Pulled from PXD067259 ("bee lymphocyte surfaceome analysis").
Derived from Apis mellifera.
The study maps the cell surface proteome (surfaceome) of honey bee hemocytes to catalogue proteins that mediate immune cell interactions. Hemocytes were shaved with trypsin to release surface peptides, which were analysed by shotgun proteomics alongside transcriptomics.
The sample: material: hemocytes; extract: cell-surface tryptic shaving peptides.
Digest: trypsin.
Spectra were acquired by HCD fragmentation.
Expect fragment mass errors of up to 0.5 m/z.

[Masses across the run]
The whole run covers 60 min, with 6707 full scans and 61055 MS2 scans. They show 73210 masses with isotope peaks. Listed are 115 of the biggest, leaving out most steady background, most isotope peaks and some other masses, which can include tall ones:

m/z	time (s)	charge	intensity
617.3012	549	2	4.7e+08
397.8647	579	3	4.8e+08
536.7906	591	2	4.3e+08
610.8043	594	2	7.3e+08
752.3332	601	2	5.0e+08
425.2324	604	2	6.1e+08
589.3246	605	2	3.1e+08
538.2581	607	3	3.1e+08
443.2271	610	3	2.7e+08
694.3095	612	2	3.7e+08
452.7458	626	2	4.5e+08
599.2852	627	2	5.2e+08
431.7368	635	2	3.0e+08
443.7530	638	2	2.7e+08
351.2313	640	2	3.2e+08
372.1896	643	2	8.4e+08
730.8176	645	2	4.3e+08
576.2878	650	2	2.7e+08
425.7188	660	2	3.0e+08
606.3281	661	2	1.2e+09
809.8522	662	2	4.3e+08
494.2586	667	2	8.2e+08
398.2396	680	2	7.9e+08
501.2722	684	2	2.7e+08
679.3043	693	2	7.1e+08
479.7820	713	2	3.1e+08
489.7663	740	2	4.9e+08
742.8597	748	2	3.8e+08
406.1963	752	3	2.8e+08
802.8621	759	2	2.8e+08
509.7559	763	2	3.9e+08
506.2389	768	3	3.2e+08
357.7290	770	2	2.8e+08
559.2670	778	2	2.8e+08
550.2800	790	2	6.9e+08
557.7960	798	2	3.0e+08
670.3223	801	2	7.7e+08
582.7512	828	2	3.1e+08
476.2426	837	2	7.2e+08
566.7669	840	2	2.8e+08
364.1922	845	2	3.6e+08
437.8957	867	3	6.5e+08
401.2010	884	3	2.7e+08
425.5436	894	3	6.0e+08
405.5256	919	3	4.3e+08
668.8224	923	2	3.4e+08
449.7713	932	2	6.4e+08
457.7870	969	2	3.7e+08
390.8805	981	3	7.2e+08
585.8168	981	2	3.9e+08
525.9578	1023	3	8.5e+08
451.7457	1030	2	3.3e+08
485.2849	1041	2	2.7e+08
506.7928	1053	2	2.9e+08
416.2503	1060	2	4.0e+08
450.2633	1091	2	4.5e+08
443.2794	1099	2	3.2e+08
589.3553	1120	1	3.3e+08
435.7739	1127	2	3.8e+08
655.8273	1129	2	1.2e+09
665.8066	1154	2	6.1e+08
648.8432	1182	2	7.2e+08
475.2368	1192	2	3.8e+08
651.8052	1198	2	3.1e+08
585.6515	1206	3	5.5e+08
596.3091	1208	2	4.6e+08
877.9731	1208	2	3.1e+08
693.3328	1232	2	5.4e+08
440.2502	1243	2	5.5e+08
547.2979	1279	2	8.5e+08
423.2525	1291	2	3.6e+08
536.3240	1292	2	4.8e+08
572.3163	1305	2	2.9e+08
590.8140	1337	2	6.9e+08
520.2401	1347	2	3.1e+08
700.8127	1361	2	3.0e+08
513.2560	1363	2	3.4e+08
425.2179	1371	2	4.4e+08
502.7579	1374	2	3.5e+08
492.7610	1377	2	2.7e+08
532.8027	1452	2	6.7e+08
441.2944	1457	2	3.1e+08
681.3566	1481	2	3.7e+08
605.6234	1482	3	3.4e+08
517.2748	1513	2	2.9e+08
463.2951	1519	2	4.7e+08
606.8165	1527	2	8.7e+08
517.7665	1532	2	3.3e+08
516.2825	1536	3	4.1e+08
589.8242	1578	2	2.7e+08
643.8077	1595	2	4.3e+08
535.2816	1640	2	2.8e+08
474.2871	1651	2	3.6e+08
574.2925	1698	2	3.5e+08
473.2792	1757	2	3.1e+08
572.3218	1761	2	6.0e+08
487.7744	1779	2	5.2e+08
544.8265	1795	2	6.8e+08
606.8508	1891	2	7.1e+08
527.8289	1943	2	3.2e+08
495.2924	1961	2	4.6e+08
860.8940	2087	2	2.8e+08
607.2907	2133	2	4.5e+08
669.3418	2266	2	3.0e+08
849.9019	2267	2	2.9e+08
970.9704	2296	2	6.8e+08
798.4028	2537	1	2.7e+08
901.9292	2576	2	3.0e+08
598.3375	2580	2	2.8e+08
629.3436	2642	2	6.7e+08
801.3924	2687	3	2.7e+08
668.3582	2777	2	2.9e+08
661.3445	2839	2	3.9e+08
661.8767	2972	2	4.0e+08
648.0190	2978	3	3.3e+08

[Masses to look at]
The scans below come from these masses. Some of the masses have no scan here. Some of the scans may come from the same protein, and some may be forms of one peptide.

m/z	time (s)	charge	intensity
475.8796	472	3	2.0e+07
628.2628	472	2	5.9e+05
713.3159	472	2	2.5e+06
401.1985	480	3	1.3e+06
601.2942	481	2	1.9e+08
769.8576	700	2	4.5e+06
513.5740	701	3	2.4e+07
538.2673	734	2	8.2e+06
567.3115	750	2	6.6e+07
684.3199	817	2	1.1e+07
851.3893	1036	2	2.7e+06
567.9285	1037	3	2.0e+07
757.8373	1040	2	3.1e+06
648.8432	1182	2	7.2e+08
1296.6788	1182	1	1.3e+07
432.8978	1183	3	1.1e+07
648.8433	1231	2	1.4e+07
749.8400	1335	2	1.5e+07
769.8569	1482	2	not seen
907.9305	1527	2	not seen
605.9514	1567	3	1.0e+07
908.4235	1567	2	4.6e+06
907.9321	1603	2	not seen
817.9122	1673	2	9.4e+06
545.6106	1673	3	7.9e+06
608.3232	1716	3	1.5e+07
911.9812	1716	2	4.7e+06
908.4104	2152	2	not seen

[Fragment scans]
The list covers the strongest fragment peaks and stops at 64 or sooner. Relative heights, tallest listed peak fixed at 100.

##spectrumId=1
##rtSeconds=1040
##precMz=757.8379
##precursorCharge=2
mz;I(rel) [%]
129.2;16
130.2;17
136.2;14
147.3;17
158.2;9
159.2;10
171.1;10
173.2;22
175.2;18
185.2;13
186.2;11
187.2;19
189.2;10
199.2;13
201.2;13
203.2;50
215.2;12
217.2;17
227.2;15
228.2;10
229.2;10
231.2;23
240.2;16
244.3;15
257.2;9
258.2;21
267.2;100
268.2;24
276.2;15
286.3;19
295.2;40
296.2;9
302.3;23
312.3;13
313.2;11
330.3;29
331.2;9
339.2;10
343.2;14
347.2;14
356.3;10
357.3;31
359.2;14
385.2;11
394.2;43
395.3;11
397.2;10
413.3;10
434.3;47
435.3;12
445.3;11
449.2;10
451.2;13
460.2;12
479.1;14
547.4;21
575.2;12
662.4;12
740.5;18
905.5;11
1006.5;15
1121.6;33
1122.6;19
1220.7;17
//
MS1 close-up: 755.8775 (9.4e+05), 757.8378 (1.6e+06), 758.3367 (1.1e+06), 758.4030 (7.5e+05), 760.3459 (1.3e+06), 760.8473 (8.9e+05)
First choice: M[+15.9949]FVDTNEDISAEK
Reliability: high, 99%
Protein: LDLR chaperone boca (LOC726872, A0A7M7MMB8)
Fragment annotation: 129.2 [y1-H2O]; 130.2 [y1-NH3]; 147.3 [y1]; 258.2 [y2-H2O]; 267.2 [a2]; 276.2 [y2]; 295.2 [b2]; 330.3 [y3-NH3]; 347.2 [y3]; 394.2 [b3]; 395.3 [b3 iso1]; 434.3 [y4]; 435.3 [y4 iso1]; 547.4 [y5]; 662.4 [y6]; 905.5 [y8]; 1006.5 [y9]; 1121.6 [y10]; 1122.6 [y10 iso1]; 1220.7 [y11]

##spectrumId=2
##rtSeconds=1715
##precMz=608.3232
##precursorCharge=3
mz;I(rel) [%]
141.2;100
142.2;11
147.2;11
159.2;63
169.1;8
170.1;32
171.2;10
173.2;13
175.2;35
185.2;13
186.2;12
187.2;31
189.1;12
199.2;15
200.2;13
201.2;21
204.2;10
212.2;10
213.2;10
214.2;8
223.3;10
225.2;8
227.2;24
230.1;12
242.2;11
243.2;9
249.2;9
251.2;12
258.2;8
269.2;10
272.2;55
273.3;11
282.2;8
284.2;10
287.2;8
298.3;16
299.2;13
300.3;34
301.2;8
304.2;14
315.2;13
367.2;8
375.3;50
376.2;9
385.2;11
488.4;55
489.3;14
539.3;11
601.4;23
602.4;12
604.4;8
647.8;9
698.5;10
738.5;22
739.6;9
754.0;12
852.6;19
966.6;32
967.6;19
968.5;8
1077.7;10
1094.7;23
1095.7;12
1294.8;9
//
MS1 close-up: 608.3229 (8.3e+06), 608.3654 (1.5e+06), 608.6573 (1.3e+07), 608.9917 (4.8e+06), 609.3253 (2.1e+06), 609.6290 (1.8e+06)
First choice: IWQTSLQNNHIIAER
Reliability: high, 99%
Protein: LDLR chaperone boca (LOC726872, A0A7M7MMB8)
Fragment annotation: 159.2 [imm. W]; 175.2 [y1]; 272.2 [a2]; 282.2 [b2-H2O]; 287.2 [y2-NH3]; 300.3 [b2]; 304.2 [y2]; 375.3 [y3]; 376.2 [y3 iso1]; 488.4 [y4]; 489.3 [y4 iso1]; 601.4 [y5]; 602.4 [y5 iso1]; 604.4 [y10++]; 647.8 [y11++]; 698.5 [y12++]; 738.5 [y6]; 739.6 [y6 iso1]; 852.6 [y7]; 966.6 [y8]; 967.6 [y8 iso1]; 1094.7 [y9]; 1095.7 [y9 iso1]; 1294.8 [y11]

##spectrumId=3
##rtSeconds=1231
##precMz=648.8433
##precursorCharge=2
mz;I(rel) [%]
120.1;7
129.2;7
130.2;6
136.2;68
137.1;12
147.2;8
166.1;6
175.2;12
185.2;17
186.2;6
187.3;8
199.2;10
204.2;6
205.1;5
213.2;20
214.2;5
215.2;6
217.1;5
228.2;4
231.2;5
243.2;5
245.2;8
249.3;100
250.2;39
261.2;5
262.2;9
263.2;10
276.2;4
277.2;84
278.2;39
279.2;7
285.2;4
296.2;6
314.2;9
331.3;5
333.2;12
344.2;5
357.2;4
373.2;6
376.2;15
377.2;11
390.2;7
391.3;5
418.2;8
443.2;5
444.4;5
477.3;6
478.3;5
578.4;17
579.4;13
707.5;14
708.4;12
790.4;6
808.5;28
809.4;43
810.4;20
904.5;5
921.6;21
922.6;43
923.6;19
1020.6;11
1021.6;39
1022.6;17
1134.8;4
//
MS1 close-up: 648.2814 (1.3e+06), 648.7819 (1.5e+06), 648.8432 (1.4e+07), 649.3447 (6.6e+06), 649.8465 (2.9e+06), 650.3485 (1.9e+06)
First choice: YLVLTETSQSR
Reliability: high, 99%
Protein: Chitinase-like protein EN03 isoform X1 (LOC413324, A0A7M7IRR6)
Fragment annotation: 175.2 [y1]; 245.2 [y2-NH3]; 249.3 [a2]; 262.2 [y2]; 277.2 [b2]; 373.2 [y3-NH3]; 376.2 [b3]; 390.2 [y3]; 477.3 [y4]; 578.4 [y5]; 707.5 [y6]; 790.4 [y7-H2O]; 808.5 [y7]; 904.5 [y8-NH3]; 921.6 [y8]; 1020.6 [y9]

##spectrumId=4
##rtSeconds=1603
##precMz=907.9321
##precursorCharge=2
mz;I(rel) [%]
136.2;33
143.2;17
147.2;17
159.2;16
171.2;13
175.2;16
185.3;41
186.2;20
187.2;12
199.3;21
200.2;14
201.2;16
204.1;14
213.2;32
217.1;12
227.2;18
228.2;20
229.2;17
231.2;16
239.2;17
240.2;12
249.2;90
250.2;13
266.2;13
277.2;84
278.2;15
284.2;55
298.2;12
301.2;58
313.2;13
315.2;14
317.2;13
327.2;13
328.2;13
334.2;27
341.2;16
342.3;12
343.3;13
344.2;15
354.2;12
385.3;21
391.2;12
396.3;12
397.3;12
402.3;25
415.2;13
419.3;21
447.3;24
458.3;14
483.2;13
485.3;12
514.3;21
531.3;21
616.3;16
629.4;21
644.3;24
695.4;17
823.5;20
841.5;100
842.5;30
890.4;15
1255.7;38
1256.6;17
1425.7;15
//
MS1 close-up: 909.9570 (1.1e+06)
First choice: IYLGIGGNADPDDETHK
Reliability: high, 99%
Protein: Chitinase-like protein EN03 isoform X1 (LOC413324, A0A7M7IRR6)
Fragment annotation: 136.2 [imm. Y]; 147.2 [y1]; 249.2 [a2]; 266.2 [y2-H2O]; 277.2 [b2]; 284.2 [y2]; 385.3 [y3]; 419.3 [a4]; 447.3 [b4]; 514.3 [y4]; 629.4 [y5]; 823.5 [y7-H2O]; 841.5 [y7]; 842.5 [y7 iso1]; 1255.7 [y12]; 1256.6 [y12 iso1]; 1425.7 [y14]

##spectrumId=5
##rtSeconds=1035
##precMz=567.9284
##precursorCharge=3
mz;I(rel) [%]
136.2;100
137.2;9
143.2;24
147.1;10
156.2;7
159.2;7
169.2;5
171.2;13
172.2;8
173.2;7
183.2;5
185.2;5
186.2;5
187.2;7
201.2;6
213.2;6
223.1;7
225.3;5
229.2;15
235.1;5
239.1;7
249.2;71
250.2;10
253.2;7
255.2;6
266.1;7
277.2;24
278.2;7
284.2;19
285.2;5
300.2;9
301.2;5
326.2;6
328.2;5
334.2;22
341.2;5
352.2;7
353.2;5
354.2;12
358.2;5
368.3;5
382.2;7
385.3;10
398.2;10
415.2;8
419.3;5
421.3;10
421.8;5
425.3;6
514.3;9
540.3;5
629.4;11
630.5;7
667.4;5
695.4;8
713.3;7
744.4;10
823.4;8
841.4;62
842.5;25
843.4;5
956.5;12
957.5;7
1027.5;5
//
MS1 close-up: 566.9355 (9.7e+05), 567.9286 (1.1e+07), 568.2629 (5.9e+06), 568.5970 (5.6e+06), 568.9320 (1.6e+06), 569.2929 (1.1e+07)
Against scan 4, the neutral mass is about 113.09 Da lighter. Recurring here: scan 4's y1, y2, y3, y4, y5 and y7. Shifted by that mass: that scan's b4 to 334.2 (b3 here).
First choice: YLGIGGNADPDDETHK
Reliability: high, 99%
Protein: Chitinase-like protein EN03 isoform X1 (LOC413324, A0A7M7IRR6)
Fragment annotation: 136.2 [imm. Y]; 147.1 [y1]; 249.2 [a2]; 277.2 [b2]; 284.2 [y2]; 334.2 [b3]; 368.3 [y3-NH3]; 385.3 [y3]; 421.3 [y7++]; 514.3 [y4]; 629.4 [y5]; 713.3 [y14++]; 744.4 [y6]; 823.4 [y7-H2O]; 841.4 [y7]; 842.5 [y7 iso1]; 956.5 [y8]; 957.5 [y8 iso1]; 1027.5 [y9]

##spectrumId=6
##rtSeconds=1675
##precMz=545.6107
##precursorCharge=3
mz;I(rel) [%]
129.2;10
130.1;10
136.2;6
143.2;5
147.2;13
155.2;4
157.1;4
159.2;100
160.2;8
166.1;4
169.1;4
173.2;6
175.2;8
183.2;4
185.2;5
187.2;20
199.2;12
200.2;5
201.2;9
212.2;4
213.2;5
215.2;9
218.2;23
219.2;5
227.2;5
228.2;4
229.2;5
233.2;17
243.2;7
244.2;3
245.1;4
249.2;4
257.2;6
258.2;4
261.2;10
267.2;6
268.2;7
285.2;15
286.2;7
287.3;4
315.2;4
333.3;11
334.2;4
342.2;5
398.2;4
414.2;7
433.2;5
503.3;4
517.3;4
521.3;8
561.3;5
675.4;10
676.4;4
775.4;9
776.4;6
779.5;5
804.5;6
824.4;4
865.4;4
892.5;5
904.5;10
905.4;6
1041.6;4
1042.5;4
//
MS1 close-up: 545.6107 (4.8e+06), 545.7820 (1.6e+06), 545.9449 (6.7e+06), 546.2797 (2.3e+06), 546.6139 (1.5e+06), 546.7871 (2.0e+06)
First choice: SVFLFHEGSQAVDAK
Reliability: high, 99%
Protein: LDLR chaperone boca (LOC726872, A0A7M7MMB8)
Fragment annotation: 129.2 [y1-H2O]; 147.2 [y1]; 159.2 [a2]; 169.1 [b2-H2O]; 187.2 [b2]; 201.2 [y2-NH3]; 218.2 [y2]; 315.2 [y3-H2O]; 333.3 [y3]; 503.3 [y5]; 521.3 [y10++]; 775.4 [y8]; 904.5 [y9]; 905.4 [y9 iso1]; 1041.6 [y10]

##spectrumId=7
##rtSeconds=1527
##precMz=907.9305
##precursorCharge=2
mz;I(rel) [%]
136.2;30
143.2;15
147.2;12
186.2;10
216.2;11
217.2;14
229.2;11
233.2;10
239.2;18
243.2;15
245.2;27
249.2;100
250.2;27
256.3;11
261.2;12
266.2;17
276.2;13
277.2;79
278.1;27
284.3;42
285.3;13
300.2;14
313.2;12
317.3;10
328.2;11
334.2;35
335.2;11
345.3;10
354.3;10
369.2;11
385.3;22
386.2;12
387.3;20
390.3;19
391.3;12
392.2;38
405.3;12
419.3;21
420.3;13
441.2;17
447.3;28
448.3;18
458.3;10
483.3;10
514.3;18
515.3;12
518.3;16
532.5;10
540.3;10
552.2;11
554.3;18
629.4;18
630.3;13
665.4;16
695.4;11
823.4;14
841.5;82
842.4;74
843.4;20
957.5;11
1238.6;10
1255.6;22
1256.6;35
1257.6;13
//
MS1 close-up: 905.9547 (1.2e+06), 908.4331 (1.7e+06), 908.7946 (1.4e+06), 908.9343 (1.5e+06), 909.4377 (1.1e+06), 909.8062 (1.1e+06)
The same precursor as scan 4. The peaks in common include that scan's b4, y1, y2, y3, y4, y5, y7 and y12.
First choice: IYLGIGGNADPDDETHK
Reliability: high, 99%
Protein: Chitinase-like protein EN03 isoform X1 (LOC413324, A0A7M7IRR6)
Fragment annotation: 136.2 [imm. Y]; 147.2 [y1]; 249.2 [a2]; 266.2 [y2-H2O]; 277.2 [b2]; 284.3 [y2]; 385.3 [y3]; 390.3 [b3]; 419.3 [a4]; 447.3 [b4]; 514.3 [y4]; 532.5 [a5]; 629.4 [y5]; 823.4 [y7-H2O]; 841.5 [y7]; 957.5 [b10-NH3]; 1238.6 [y12-NH3]; 1255.6 [y12]

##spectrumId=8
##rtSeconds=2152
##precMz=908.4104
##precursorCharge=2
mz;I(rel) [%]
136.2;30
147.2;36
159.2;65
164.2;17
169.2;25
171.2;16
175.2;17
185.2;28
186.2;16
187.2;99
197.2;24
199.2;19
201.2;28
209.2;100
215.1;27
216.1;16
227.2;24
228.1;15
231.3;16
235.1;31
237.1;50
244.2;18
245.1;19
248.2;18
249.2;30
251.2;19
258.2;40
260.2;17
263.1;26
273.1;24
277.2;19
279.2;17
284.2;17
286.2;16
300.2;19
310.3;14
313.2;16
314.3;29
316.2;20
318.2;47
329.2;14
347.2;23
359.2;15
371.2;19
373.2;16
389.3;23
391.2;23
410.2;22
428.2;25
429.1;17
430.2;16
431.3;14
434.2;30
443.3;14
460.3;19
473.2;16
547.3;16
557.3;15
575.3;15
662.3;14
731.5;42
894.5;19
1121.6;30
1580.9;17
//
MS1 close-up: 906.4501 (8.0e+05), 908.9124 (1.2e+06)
Compared with scan 1, the neutral mass is about 301.14 Da heavier. Recurring here: scan 1's y1, y3, y4, y5, y6 and y10.
First choice: SVMMFVDTNEDISAEK
Reliability: high, 99%
Protein: LDLR chaperone boca (LOC726872, A0A7M7MMB8)
Fragment annotation: 147.2 [y1]; 159.2 [a2]; 169.2 [b2-H2O]; 187.2 [b2]; 258.2 [y2-H2O]; 300.2 [b3-H2O]; 318.2 [b3]; 329.2 [y3-H2O]; 347.2 [y3]; 434.2 [y4]; 547.3 [y5]; 662.3 [y6]; 1121.6 [y10]

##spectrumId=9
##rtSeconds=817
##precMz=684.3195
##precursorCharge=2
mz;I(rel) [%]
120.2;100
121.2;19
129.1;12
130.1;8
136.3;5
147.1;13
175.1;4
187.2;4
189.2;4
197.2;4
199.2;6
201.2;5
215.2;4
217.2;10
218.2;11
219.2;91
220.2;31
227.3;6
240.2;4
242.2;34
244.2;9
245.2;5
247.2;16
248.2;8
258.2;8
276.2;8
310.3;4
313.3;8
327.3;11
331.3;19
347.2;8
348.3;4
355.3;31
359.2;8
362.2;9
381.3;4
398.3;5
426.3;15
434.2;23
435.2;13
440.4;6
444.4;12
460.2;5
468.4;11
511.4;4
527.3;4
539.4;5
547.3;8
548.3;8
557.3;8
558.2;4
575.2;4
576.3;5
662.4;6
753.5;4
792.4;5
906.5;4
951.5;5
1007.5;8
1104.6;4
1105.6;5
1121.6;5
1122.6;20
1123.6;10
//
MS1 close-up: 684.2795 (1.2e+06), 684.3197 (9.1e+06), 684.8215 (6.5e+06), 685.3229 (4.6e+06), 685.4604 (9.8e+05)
Against scan 8, the neutral mass is about 448.18 Da lighter. Shared peaks include that scan's y1, y3, y4, y5, y6 and y10.
First choice: FVDTNEDISAEK
Reliability: high, 99%
Protein: LDLR chaperone boca (LOC726872, A0A7M7MMB8)
Fragment annotation: 129.1 [y1-H2O]; 147.1 [y1]; 219.2 [a2]; 247.2 [b2]; 258.2 [y2-H2O]; 276.2 [y2]; 347.2 [y3]; 362.2 [b3]; 434.2 [y4]; 444.4 [y8-H2O++]; 547.3 [y5]; 662.4 [y6]; 906.5 [a8]; 1121.6 [y10]

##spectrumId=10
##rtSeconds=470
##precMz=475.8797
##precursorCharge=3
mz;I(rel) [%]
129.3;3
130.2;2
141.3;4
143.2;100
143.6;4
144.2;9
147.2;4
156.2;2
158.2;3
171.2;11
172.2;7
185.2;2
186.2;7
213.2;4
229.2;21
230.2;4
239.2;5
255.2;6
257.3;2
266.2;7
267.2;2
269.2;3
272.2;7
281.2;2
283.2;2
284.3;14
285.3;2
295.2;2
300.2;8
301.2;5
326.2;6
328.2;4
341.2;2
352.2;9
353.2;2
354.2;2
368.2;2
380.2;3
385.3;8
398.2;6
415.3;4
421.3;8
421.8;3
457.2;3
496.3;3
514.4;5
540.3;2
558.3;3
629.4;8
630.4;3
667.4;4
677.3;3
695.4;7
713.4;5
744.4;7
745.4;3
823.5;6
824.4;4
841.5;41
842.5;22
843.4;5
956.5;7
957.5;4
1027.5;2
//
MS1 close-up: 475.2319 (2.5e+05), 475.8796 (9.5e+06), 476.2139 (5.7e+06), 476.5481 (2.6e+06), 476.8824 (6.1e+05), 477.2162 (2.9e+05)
Against scan 5, this peptide measures about 276.15 Da lighter. Recurring here: that scan's y2, y3, y5, y6, y7, y7++, y8 and y9.
First choice: GIGGNADPDDETHK
Reliability: high, 99%
Protein: Chitinase-like protein EN03 isoform X1 (LOC413324, A0A7M7IRR6)
Fragment annotation: 143.2 [a2]; 147.2 [y1]; 171.2 [b2]; 266.2 [y2-H2O]; 284.3 [y2]; 368.2 [y3-NH3]; 385.3 [y3]; 421.3 [y7++]; 496.3 [y4-H2O]; 629.4 [y5]; 630.4 [y5 iso1]; 744.4 [y6]; 745.4 [y6 iso1]; 823.5 [y7-H2O]; 841.5 [y7]; 842.5 [y7 iso1]; 956.5 [y8]; 957.5 [y8 iso1]; 1027.5 [y9]

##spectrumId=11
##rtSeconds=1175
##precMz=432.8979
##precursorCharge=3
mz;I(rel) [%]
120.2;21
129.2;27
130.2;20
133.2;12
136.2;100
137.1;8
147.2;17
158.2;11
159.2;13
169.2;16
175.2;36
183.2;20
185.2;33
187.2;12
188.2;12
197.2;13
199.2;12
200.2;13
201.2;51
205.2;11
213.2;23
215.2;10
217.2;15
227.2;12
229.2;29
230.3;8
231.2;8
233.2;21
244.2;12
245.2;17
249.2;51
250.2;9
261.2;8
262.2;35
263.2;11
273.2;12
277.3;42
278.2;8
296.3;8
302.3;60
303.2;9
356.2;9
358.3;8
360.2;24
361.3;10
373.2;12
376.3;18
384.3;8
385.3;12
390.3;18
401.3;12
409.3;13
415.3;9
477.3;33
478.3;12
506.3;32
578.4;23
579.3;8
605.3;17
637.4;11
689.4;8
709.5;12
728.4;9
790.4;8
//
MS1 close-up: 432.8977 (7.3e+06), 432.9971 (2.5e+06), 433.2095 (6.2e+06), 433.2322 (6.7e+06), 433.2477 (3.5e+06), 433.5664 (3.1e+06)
Same neutral mass as scan 3, at another charge. Shared peaks include scan 3's b2, b3, y1, y2, y3, y4 and y5.
First choice: YLVLTETSQSR
Reliability: high, 99%
Protein: Chitinase-like protein EN03 isoform X1 (LOC413324, A0A7M7IRR6)
Fragment annotation: 136.2 [imm. Y]; 158.2 [y1-NH3]; 175.2 [y1]; 244.2 [y2-H2O]; 245.2 [y2-NH3 or b4++]; 249.2 [a2]; 262.2 [y2]; 277.3 [b2]; 358.3 [b3-H2O]; 360.2 [b6++]; 373.2 [y3-NH3]; 376.3 [b3]; 390.3 [y3]; 477.3 [y4]; 478.3 [y4 iso1]; 578.4 [y5]; 579.3 [y5 iso1]; 689.4 [y6-H2O]; 790.4 [y7-H2O]

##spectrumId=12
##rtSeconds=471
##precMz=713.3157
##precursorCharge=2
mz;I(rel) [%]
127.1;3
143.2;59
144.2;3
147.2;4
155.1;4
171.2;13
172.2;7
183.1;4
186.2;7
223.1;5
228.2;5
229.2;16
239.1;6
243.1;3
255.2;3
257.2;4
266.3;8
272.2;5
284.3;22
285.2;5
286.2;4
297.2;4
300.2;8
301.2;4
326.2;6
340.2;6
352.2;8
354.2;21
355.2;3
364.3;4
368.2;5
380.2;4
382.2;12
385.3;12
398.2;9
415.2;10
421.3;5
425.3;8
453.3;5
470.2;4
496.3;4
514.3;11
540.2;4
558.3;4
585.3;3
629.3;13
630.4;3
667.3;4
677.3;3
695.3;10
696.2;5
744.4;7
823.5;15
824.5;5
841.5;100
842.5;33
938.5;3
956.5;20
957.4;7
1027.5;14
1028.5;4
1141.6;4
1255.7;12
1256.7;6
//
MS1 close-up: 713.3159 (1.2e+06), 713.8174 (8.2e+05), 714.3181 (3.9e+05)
Same neutral mass as scan 10, at another charge and at about the same time. Shared peaks include that scan's y2, y3, y5, y6, y7, y7++, y8 and y9.
First choice: GIGGNADPDDETHK
Reliability: high, 99%
Protein: Chitinase-like protein EN03 isoform X1 (LOC413324, A0A7M7IRR6)
Fragment annotation: 143.2 [a2]; 147.2 [y1]; 171.2 [b2]; 228.2 [b3]; 257.2 [a4]; 266.3 [y2-H2O]; 284.3 [y2]; 285.2 [b4]; 368.2 [y3-NH3]; 382.2 [b5-NH3]; 385.3 [y3]; 421.3 [y7++]; 453.3 [b6-NH3]; 496.3 [y4-H2O]; 514.3 [y4]; 585.3 [b7]; 629.3 [y5]; 630.4 [y5 iso1]; 744.4 [y6]; 823.5 [y7-H2O]; 841.5 [y7]; 842.5 [y7 iso1]; 938.5 [y8-H2O]; 956.5 [y8]; 957.4 [y8 iso1]; 1027.5 [y9]; 1028.5 [y9 iso1]; 1141.6 [y10]; 1255.7 [y12]; 1256.7 [y12 iso1]

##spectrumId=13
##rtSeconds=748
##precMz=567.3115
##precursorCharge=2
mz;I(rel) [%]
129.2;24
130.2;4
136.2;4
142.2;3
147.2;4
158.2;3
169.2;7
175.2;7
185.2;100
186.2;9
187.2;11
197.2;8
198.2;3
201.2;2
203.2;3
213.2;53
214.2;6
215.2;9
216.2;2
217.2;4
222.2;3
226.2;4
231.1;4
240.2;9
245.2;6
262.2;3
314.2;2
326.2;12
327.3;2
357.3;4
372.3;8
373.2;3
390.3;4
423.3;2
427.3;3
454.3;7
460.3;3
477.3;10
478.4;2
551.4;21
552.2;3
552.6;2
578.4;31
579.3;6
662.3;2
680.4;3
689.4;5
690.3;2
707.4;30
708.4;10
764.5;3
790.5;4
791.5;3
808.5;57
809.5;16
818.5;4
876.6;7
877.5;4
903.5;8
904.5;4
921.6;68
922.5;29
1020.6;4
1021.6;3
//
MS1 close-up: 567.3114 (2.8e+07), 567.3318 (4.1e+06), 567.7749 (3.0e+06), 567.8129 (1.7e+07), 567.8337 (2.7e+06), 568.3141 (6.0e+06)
Against scan 11, this peptide measures about 163.06 Da lighter. Recurring here: scan 11's y1, y2, y3, y4 and y5. Moved by the same mass: scan 11's b3 to 213.2 (b2 here).
First choice: LVLTETSQSR
Reliability: high, 99%
Protein: Chitinase-like protein EN03 isoform X1 (LOC413324, A0A7M7IRR6)
Fragment annotation: 158.2 [y1-NH3]; 175.2 [y1]; 185.2 [a2]; 213.2 [b2]; 245.2 [y2-NH3]; 262.2 [y2]; 326.2 [b3]; 372.3 [y3-H2O]; 390.3 [y3]; 427.3 [b4]; 460.3 [y4-NH3]; 477.3 [y4]; 478.4 [y4 iso1]; 578.4 [y5]; 579.3 [y5 iso1]; 689.4 [y6-H2O]; 690.3 [y6-H2O iso1]; 707.4 [y6]; 708.4 [y6 iso1]; 790.5 [y7-H2O]; 808.5 [y7]; 809.5 [y7 iso1]; 903.5 [y8-H2O]; 921.6 [y8]; 922.5 [y8 iso1]; 1020.6 [y9]; 1021.6 [y9 iso1]

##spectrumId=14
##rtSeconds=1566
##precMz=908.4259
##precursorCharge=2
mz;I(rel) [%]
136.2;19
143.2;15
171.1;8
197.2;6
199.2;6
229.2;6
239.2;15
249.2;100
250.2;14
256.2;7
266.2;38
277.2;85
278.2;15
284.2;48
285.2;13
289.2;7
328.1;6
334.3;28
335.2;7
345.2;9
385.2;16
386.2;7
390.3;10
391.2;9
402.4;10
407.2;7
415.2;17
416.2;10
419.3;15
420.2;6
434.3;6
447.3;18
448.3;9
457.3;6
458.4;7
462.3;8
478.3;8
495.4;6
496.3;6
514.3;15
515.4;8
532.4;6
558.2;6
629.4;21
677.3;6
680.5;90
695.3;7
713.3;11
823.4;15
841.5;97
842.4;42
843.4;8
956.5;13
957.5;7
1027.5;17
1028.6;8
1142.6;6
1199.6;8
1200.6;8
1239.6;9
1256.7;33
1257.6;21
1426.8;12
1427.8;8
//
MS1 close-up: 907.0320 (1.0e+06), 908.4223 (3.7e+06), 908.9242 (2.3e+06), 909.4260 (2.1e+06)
Against scan 4, this peptide measures about 0.99 Da heavier. The peaks in common include scan 4's b2, b4, y2, y3, y4, y5 and y7.
First choice: IYLGIGGN[+0.9840]ADPDDETHK
Reliability: fairly high, 95%
Protein: Chitinase-like protein EN03 isoform X1 (LOC413324, A0A7M7IRR6)
Fragment annotation: 136.2 [imm. Y]; 249.2 [a2]; 266.2 [y2-H2O]; 277.2 [b2]; 284.2 [y2]; 385.2 [y3]; 390.3 [b3]; 419.3 [a4]; 447.3 [b4]; 496.3 [y4-H2O]; 514.3 [y4]; 532.4 [a5]; 629.4 [y5]; 823.4 [y7-H2O]; 841.5 [y7]; 842.4 [y7 iso1]; 956.5 [y8]; 1027.5 [y9]; 1028.6 [y9 iso1]; 1142.6 [y10]; 1199.6 [y11]; 1239.6 [y12-NH3]; 1256.7 [y12]; 1257.6 [y12 iso1]; 1426.8 [y14]; 1427.8 [y14 iso1]

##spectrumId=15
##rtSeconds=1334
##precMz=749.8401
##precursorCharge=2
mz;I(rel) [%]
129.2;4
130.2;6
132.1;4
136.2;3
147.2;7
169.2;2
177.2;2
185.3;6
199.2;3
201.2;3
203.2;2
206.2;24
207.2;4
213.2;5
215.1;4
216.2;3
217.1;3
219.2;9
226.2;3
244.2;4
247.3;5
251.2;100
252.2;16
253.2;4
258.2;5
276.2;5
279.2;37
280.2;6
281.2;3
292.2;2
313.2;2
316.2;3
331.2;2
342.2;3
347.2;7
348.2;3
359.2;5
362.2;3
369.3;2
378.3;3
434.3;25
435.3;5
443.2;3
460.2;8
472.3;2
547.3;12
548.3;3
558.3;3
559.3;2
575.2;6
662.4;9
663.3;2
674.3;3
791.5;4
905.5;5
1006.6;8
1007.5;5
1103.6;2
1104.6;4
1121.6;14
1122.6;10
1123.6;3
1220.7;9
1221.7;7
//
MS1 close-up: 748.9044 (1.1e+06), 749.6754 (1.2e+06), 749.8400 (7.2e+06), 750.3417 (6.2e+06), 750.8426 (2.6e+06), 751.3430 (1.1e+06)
Compared with scan 1, the neutral mass is about 16.00 Da lighter. Shared peaks include scan 1's y3, y4, y5, y6, y8, y9, y10 and y11. Moved by the same mass: scan 1's b2 to 279.2, b3 to 378.3.
First choice: MFVDTNEDISAEK
Reliability: high, 99%
Protein: LDLR chaperone boca (LOC726872, A0A7M7MMB8)
Fragment annotation: 129.2 [y1-H2O]; 130.2 [y1-NH3]; 147.2 [y1]; 251.2 [a2]; 258.2 [y2-H2O]; 276.2 [y2]; 279.2 [b2]; 347.2 [y3]; 378.3 [b3]; 434.3 [y4]; 435.3 [y4 iso1]; 547.3 [y5]; 548.3 [y5 iso1]; 662.4 [y6]; 663.3 [y6 iso1]; 791.5 [y7]; 905.5 [y8]; 1006.6 [y9]; 1007.5 [y9 iso1]; 1103.6 [y10-H2O]; 1104.6 [y10-NH3]; 1121.6 [y10]; 1122.6 [y10 iso1]; 1220.7 [y11]; 1221.7 [y11 iso1]

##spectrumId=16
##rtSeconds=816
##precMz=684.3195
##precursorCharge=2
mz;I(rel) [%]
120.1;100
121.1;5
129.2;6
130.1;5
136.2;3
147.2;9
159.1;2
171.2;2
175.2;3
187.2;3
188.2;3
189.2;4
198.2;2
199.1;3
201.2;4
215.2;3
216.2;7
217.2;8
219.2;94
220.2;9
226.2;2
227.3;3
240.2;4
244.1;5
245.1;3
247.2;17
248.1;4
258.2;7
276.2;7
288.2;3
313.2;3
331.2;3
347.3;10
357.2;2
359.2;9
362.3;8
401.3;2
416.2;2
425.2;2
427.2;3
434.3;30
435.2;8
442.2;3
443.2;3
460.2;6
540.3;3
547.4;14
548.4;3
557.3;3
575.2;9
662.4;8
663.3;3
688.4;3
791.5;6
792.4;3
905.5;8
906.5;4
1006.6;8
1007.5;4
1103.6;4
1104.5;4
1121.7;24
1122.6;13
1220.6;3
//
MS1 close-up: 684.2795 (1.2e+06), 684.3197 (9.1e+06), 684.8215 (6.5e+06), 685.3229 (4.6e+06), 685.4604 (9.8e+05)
The same precursor as scan 9 and at about the same time. The peaks in common include that scan's b3, y1, y2, y3, y4, y5, y6 and y10.
First choice: FVDTNEDISAEK
Reliability: high, 99%
Protein: LDLR chaperone boca (LOC726872, A0A7M7MMB8)
Fragment annotation: 129.2 [y1-H2O]; 147.2 [y1]; 219.2 [a2]; 247.2 [b2]; 258.2 [y2-H2O]; 276.2 [y2]; 347.3 [y3]; 362.3 [b3]; 416.2 [y4-H2O]; 434.3 [y4]; 547.4 [y5]; 548.4 [y5 iso1]; 662.4 [y6]; 663.3 [y6 iso1]; 688.4 [b6-H2O]; 791.5 [y7]; 792.4 [y7 iso1]; 905.5 [y8]; 1006.6 [y9]; 1007.5 [y9 iso1]; 1103.6 [y10-H2O]; 1121.7 [y10]; 1122.6 [y10 iso1]; 1220.6 [y11]

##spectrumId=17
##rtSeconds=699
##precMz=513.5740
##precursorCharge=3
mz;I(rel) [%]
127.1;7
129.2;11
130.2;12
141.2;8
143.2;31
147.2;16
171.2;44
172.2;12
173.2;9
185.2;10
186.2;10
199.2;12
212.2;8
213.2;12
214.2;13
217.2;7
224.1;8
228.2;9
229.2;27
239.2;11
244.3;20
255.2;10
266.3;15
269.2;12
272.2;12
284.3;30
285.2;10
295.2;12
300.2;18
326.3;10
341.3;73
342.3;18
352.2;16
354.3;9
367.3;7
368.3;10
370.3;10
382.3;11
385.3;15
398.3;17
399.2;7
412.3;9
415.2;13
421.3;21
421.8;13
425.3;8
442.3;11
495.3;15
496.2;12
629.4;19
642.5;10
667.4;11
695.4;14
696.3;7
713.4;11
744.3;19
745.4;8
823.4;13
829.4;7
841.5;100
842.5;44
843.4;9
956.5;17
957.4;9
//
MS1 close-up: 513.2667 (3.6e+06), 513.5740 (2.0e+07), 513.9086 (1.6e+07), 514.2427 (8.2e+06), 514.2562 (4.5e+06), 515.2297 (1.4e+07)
Compared with scan 10, this peptide measures about 113.08 Da heavier. Recurring here: that scan's y1, y3, y5, y6, y7, y7++ and y8.
First choice: LGIGGNADPDDETHK
Reliability: high, 99%
Protein: Chitinase-like protein EN03 isoform X1 (LOC413324, A0A7M7IRR6)
Fragment annotation: 129.2 [y1-H2O]; 130.2 [y1-NH3]; 143.2 [a2]; 147.2 [y1]; 171.2 [b2]; 266.3 [b3-H2O or y2-H2O]; 284.3 [y2 or b3]; 341.3 [b4]; 367.3 [y3-H2O]; 368.3 [y3-NH3]; 370.3 [a5]; 385.3 [y3]; 398.3 [b5 or b9++]; 421.3 [y7++]; 495.3 [b6-NH3]; 629.4 [y5]; 713.4 [y14++]; 744.3 [y6]; 745.4 [y6 iso1]; 841.5 [y7]; 842.5 [y7 iso1]; 956.5 [y8]; 957.4 [y8 iso1]

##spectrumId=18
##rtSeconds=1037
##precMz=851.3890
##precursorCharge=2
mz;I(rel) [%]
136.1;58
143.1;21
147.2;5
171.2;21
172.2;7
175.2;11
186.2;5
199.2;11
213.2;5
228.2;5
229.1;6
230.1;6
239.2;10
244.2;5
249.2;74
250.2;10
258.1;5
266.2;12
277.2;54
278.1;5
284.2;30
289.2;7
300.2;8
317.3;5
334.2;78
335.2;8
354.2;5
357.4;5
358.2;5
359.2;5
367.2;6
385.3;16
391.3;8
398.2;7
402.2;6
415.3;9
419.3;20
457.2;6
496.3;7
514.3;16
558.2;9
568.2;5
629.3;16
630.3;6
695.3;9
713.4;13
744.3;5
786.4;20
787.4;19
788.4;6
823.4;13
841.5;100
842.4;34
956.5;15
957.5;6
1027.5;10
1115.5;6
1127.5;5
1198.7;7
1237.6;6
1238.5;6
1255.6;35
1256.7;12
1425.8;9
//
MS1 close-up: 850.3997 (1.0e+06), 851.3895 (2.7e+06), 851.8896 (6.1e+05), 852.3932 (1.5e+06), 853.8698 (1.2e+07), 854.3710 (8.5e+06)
Same neutral mass as scan 5, in a different charge state and at about the same time. Recurring here: scan 5's y3, y4, y5, y6, y7, y8, y9 and y14++.
First choice: YLGIGGNADPDDETHK
Reliability: high, 99%
Protein: Chitinase-like protein EN03 isoform X1 (LOC413324, A0A7M7IRR6)
Fragment annotation: 147.2 [y1]; 249.2 [a2]; 266.2 [y2-H2O]; 277.2 [b2]; 284.2 [y2]; 334.2 [b3]; 367.2 [y3-H2O]; 385.3 [y3]; 419.3 [a4]; 496.3 [y4-H2O]; 514.3 [y4]; 629.3 [y5]; 630.3 [y5 iso1]; 713.4 [y14++]; 744.3 [y6]; 823.4 [y7-H2O]; 841.5 [y7]; 956.5 [y8]; 957.5 [y8 iso1]; 1027.5 [y9]; 1198.7 [y11]; 1237.6 [y12-H2O]; 1255.6 [y12]; 1256.7 [y12 iso1]; 1425.8 [y14]

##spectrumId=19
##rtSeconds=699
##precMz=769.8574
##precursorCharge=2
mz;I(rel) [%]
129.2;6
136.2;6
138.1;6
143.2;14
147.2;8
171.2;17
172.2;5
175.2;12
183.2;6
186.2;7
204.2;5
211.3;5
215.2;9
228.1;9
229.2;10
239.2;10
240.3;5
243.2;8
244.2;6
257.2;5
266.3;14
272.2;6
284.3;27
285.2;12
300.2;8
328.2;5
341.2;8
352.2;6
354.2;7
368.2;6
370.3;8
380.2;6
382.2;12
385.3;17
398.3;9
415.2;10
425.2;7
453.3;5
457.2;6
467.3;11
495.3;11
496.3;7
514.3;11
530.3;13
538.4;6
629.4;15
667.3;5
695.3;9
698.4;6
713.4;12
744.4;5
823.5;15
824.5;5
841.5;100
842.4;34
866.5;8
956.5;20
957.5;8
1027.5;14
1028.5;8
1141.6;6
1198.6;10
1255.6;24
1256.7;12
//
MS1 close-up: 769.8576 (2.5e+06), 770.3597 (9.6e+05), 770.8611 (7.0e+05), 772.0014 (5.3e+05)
The same neutral mass as scan 17, in a different charge state and at about the same time. Recurring here: scan 17's b4, y1, y3, y5, y6, y7, y8 and y14++.
First choice: LGIGGNADPDDETHK
Reliability: high, 99%
Protein: Chitinase-like protein EN03 isoform X1 (LOC413324, A0A7M7IRR6)
Fragment annotation: 129.2 [y1-H2O]; 143.2 [a2]; 147.2 [y1]; 171.2 [b2]; 266.3 [b3-H2O or y2-H2O]; 284.3 [y2 or b3]; 341.2 [b4]; 368.2 [y3-NH3]; 370.3 [a5]; 380.2 [b5-H2O]; 385.3 [y3]; 398.3 [b5]; 495.3 [b6-NH3]; 514.3 [y4]; 629.4 [y5]; 698.4 [b8]; 713.4 [y14++]; 744.4 [y6]; 823.5 [y7-H2O]; 841.5 [y7]; 842.4 [y7 iso1]; 956.5 [y8]; 957.5 [y8 iso1]; 1027.5 [y9]; 1028.5 [y9 iso1]; 1141.6 [y10]; 1198.6 [y11]; 1255.6 [y12 or b13]

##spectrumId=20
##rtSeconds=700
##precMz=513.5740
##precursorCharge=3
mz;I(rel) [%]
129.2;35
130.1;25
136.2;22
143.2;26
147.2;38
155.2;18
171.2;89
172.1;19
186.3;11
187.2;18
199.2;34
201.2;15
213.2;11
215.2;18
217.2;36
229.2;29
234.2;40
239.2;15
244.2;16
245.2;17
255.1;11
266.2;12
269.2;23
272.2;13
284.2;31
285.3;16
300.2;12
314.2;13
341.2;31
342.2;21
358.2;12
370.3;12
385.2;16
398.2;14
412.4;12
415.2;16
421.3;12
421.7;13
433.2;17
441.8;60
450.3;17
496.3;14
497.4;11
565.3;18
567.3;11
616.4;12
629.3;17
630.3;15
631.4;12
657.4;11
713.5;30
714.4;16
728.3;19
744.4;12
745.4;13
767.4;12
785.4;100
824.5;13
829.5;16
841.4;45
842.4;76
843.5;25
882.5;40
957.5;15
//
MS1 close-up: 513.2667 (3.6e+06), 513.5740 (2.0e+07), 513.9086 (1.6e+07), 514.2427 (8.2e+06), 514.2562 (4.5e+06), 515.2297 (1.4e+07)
Same precursor as scan 17 and at about the same time. The peaks in common include that scan's b4, y1, y3, y5, y6, y7, y7++ and y14++.
First choice: LGIGGNADPDDETHK
Reliability: high, 99%
Protein: Chitinase-like protein EN03 isoform X1 (LOC413324, A0A7M7IRR6)
Fragment annotation: 129.2 [y1-H2O]; 147.2 [y1]; 171.2 [b2]; 266.2 [b3-H2O or y2-H2O]; 284.2 [y2 or b3]; 341.2 [b4]; 370.3 [a5]; 385.2 [y3]; 398.2 [b5 or b9++]; 421.3 [y7++]; 496.3 [y4-H2O]; 565.3 [b7-H2O]; 629.3 [y5]; 713.5 [y14++]; 744.4 [y6]; 841.4 [y7]

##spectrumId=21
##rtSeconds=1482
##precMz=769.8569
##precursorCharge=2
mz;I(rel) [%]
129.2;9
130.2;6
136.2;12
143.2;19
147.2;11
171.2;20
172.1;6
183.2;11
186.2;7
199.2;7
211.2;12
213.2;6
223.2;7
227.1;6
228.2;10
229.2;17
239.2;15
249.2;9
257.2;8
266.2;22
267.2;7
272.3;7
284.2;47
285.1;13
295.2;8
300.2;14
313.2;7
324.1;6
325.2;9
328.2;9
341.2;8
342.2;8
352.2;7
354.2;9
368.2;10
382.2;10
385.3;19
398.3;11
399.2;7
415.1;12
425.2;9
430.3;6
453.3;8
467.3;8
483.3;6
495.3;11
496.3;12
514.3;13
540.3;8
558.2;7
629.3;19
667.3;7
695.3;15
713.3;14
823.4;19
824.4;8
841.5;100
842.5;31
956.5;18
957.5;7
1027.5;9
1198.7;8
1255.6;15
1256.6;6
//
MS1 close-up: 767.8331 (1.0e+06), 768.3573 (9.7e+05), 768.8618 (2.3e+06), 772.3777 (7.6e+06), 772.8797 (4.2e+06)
Same neutral mass as scan 17, in a different charge state, but 13 min later. Shared peaks include that scan's b2, b4, y1, y3, y5, y7, y8 and y14++.
First choice: LGIGGNADPDDETHK
Reliability: high, 99%
Protein: Chitinase-like protein EN03 isoform X1 (LOC413324, A0A7M7IRR6)
Fragment annotation: 129.2 [y1-H2O]; 143.2 [a2]; 147.2 [y1]; 171.2 [b2]; 266.2 [b3-H2O or y2-H2O]; 284.2 [y2 or b3]; 313.2 [a4]; 341.2 [b4]; 368.2 [y3-NH3]; 385.3 [y3]; 398.3 [b5]; 495.3 [b6-NH3]; 496.3 [y4-H2O]; 514.3 [y4]; 629.3 [y5]; 713.3 [y14++]; 823.4 [y7-H2O]; 841.5 [y7]; 842.5 [y7 iso1]; 956.5 [y8]; 957.5 [y8 iso1]; 1027.5 [y9]; 1198.7 [y11]; 1255.6 [y12 or b13]

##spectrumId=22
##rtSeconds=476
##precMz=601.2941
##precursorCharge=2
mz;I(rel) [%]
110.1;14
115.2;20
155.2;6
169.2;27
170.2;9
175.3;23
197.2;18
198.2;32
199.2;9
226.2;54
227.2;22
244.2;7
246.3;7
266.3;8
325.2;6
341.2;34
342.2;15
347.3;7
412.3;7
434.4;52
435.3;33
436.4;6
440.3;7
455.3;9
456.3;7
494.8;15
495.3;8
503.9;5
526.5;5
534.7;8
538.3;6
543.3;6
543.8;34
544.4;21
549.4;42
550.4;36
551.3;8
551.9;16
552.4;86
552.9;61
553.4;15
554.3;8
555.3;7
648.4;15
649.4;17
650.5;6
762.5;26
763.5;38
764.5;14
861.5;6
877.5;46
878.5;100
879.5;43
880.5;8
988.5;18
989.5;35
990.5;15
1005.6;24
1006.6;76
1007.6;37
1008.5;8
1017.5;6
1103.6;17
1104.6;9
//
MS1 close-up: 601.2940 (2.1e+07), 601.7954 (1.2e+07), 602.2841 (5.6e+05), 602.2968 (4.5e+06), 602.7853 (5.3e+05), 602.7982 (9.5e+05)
First choice: VPQDNVDSTAR
Reliability: high, 99%
Protein: a variant or close relative of Chitinase-like protein EN03 isoform X1 (LOC413324, A0A7M7IRR6)
Fragment annotation: 169.2 [a2]; 175.3 [y1]; 197.2 [b2]; 246.3 [y2]; 266.3 [y5-H2O++]; 325.2 [b3]; 347.3 [y3]; 412.3 [a4]; 434.4 [y4]; 440.3 [b4]; 526.5 [a5]; 549.4 [y5]; 551.9 [y10++]; 648.4 [y6]; 762.5 [y7]; 877.5 [y8]; 988.5 [y9-NH3]; 1005.6 [y9]

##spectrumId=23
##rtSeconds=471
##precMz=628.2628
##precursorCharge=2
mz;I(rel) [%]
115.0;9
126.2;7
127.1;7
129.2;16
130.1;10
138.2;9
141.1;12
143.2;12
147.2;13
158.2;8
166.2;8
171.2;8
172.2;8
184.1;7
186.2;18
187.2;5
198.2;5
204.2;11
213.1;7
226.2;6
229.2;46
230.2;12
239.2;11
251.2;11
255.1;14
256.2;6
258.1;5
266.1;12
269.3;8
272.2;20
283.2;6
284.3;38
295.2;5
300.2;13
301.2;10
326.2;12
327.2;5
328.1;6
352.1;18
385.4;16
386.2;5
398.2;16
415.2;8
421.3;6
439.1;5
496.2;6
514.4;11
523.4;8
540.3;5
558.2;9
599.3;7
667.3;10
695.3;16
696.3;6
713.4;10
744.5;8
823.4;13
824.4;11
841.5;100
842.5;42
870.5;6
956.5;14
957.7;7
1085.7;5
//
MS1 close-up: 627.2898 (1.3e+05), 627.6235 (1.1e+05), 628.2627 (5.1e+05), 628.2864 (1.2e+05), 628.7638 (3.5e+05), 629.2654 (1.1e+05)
Compared with scan 12, the neutral mass is about 170.11 Da lighter. The two peak together, so the shorter may have broken off the longer in the ion source. Shared peaks include that scan's y1, y2, y3, y4, y6, y7, y7++ and y8. Moved by the same mass: that scan's b4 to 115.0 (b2 here), b7 to 415.2 (b5 here).
First choice: GGNADPDDETHK
Reliability: high, 99%
Protein: Chitinase-like protein EN03 isoform X1 (LOC413324, A0A7M7IRR6)
Fragment annotation: 115.0 [b2]; 129.2 [y1-H2O]; 147.2 [y1]; 229.2 [b3]; 272.2 [a4]; 283.2 [b4-NH3]; 284.3 [y2]; 300.2 [b4]; 385.4 [y3]; 386.2 [y3 iso1]; 398.2 [b5-NH3]; 415.2 [b5]; 421.3 [y7++]; 496.2 [y4-H2O]; 514.4 [y4]; 599.3 [a7]; 744.5 [y6]; 823.4 [y7-H2O]; 841.5 [y7]; 842.5 [y7 iso1]; 956.5 [y8]; 957.7 [y8 iso1]

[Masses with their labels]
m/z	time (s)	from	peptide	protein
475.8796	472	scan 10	GIGGNADPDDETHK	Chitinase-like protein EN03 isoform X1 (A0A7M7IRR6)
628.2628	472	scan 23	GGNADPDDETHK	Chitinase-like protein EN03 isoform X1 (A0A7M7IRR6)
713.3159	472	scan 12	GIGGNADPDDETHK	Chitinase-like protein EN03 isoform X1 (A0A7M7IRR6)
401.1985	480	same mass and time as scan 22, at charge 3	VPQDNVDSTAR	a variant or close relative of Chitinase-like protein EN03 isoform X1 (A0A7M7IRR6)
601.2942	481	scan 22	VPQDNVDSTAR	a variant or close relative of Chitinase-like protein EN03 isoform X1 (A0A7M7IRR6)
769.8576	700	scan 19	LGIGGNADPDDETHK	Chitinase-like protein EN03 isoform X1 (A0A7M7IRR6)
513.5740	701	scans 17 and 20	LGIGGNADPDDETHK	Chitinase-like protein EN03 isoform X1 (A0A7M7IRR6)
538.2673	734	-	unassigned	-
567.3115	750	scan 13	LVLTETSQSR	Chitinase-like protein EN03 isoform X1 (A0A7M7IRR6)
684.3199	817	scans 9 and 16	FVDTNEDISAEK	LDLR chaperone boca (A0A7M7MMB8)
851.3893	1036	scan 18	YLGIGGNADPDDETHK	Chitinase-like protein EN03 isoform X1 (A0A7M7IRR6)
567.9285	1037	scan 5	YLGIGGNADPDDETHK	Chitinase-like protein EN03 isoform X1 (A0A7M7IRR6)
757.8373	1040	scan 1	M[+15.9949]FVDTNEDISAEK	LDLR chaperone boca (A0A7M7MMB8)
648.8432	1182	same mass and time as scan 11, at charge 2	YLVLTETSQSR	Chitinase-like protein EN03 isoform X1 (A0A7M7IRR6)
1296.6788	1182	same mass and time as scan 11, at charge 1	YLVLTETSQSR	Chitinase-like protein EN03 isoform X1 (A0A7M7IRR6)
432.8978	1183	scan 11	YLVLTETSQSR	Chitinase-like protein EN03 isoform X1 (A0A7M7IRR6)
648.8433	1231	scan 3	YLVLTETSQSR	Chitinase-like protein EN03 isoform X1 (A0A7M7IRR6)
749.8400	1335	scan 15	MFVDTNEDISAEK	LDLR chaperone boca (A0A7M7MMB8)
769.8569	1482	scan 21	LGIGGNADPDDETHK	Chitinase-like protein EN03 isoform X1 (A0A7M7IRR6)
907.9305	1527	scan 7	IYLGIGGNADPDDETHK	Chitinase-like protein EN03 isoform X1 (A0A7M7IRR6)
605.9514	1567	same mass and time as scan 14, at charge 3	IYLGIGGN[+0.9840]ADPDDETHK	Chitinase-like protein EN03 isoform X1 (A0A7M7IRR6)
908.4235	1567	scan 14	IYLGIGGN[+0.9840]ADPDDETHK	Chitinase-like protein EN03 isoform X1 (A0A7M7IRR6)
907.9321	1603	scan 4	IYLGIGGNADPDDETHK	Chitinase-like protein EN03 isoform X1 (A0A7M7IRR6)
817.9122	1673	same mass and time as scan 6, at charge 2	SVFLFHEGSQAVDAK	LDLR chaperone boca (A0A7M7MMB8)
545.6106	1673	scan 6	SVFLFHEGSQAVDAK	LDLR chaperone boca (A0A7M7MMB8)
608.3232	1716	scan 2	IWQTSLQNNHIIAER	LDLR chaperone boca (A0A7M7MMB8)
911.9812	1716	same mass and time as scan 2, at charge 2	IWQTSLQNNHIIAER	LDLR chaperone boca (A0A7M7MMB8)
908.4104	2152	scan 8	SVMMFVDTNEDISAEK	LDLR chaperone boca (A0A7M7MMB8)

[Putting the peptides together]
- Scans 1, 2, 6, 8, 9, 15 and 16: 5 peptides of LDLR chaperone boca (LOC726872, A0A7M7MMB8). These scans cover residues 94-109, 116-130 and 138-152 of its 205 residues.
- Scans 3, 4, 5, 7, 10, 11, 12, 13, 14, 17, 18, 19, 20, 21, 22 and 23: 8 peptides of Chitinase-like protein EN03 isoform X1 (LOC413324, A0A7M7IRR6) or of its close relatives.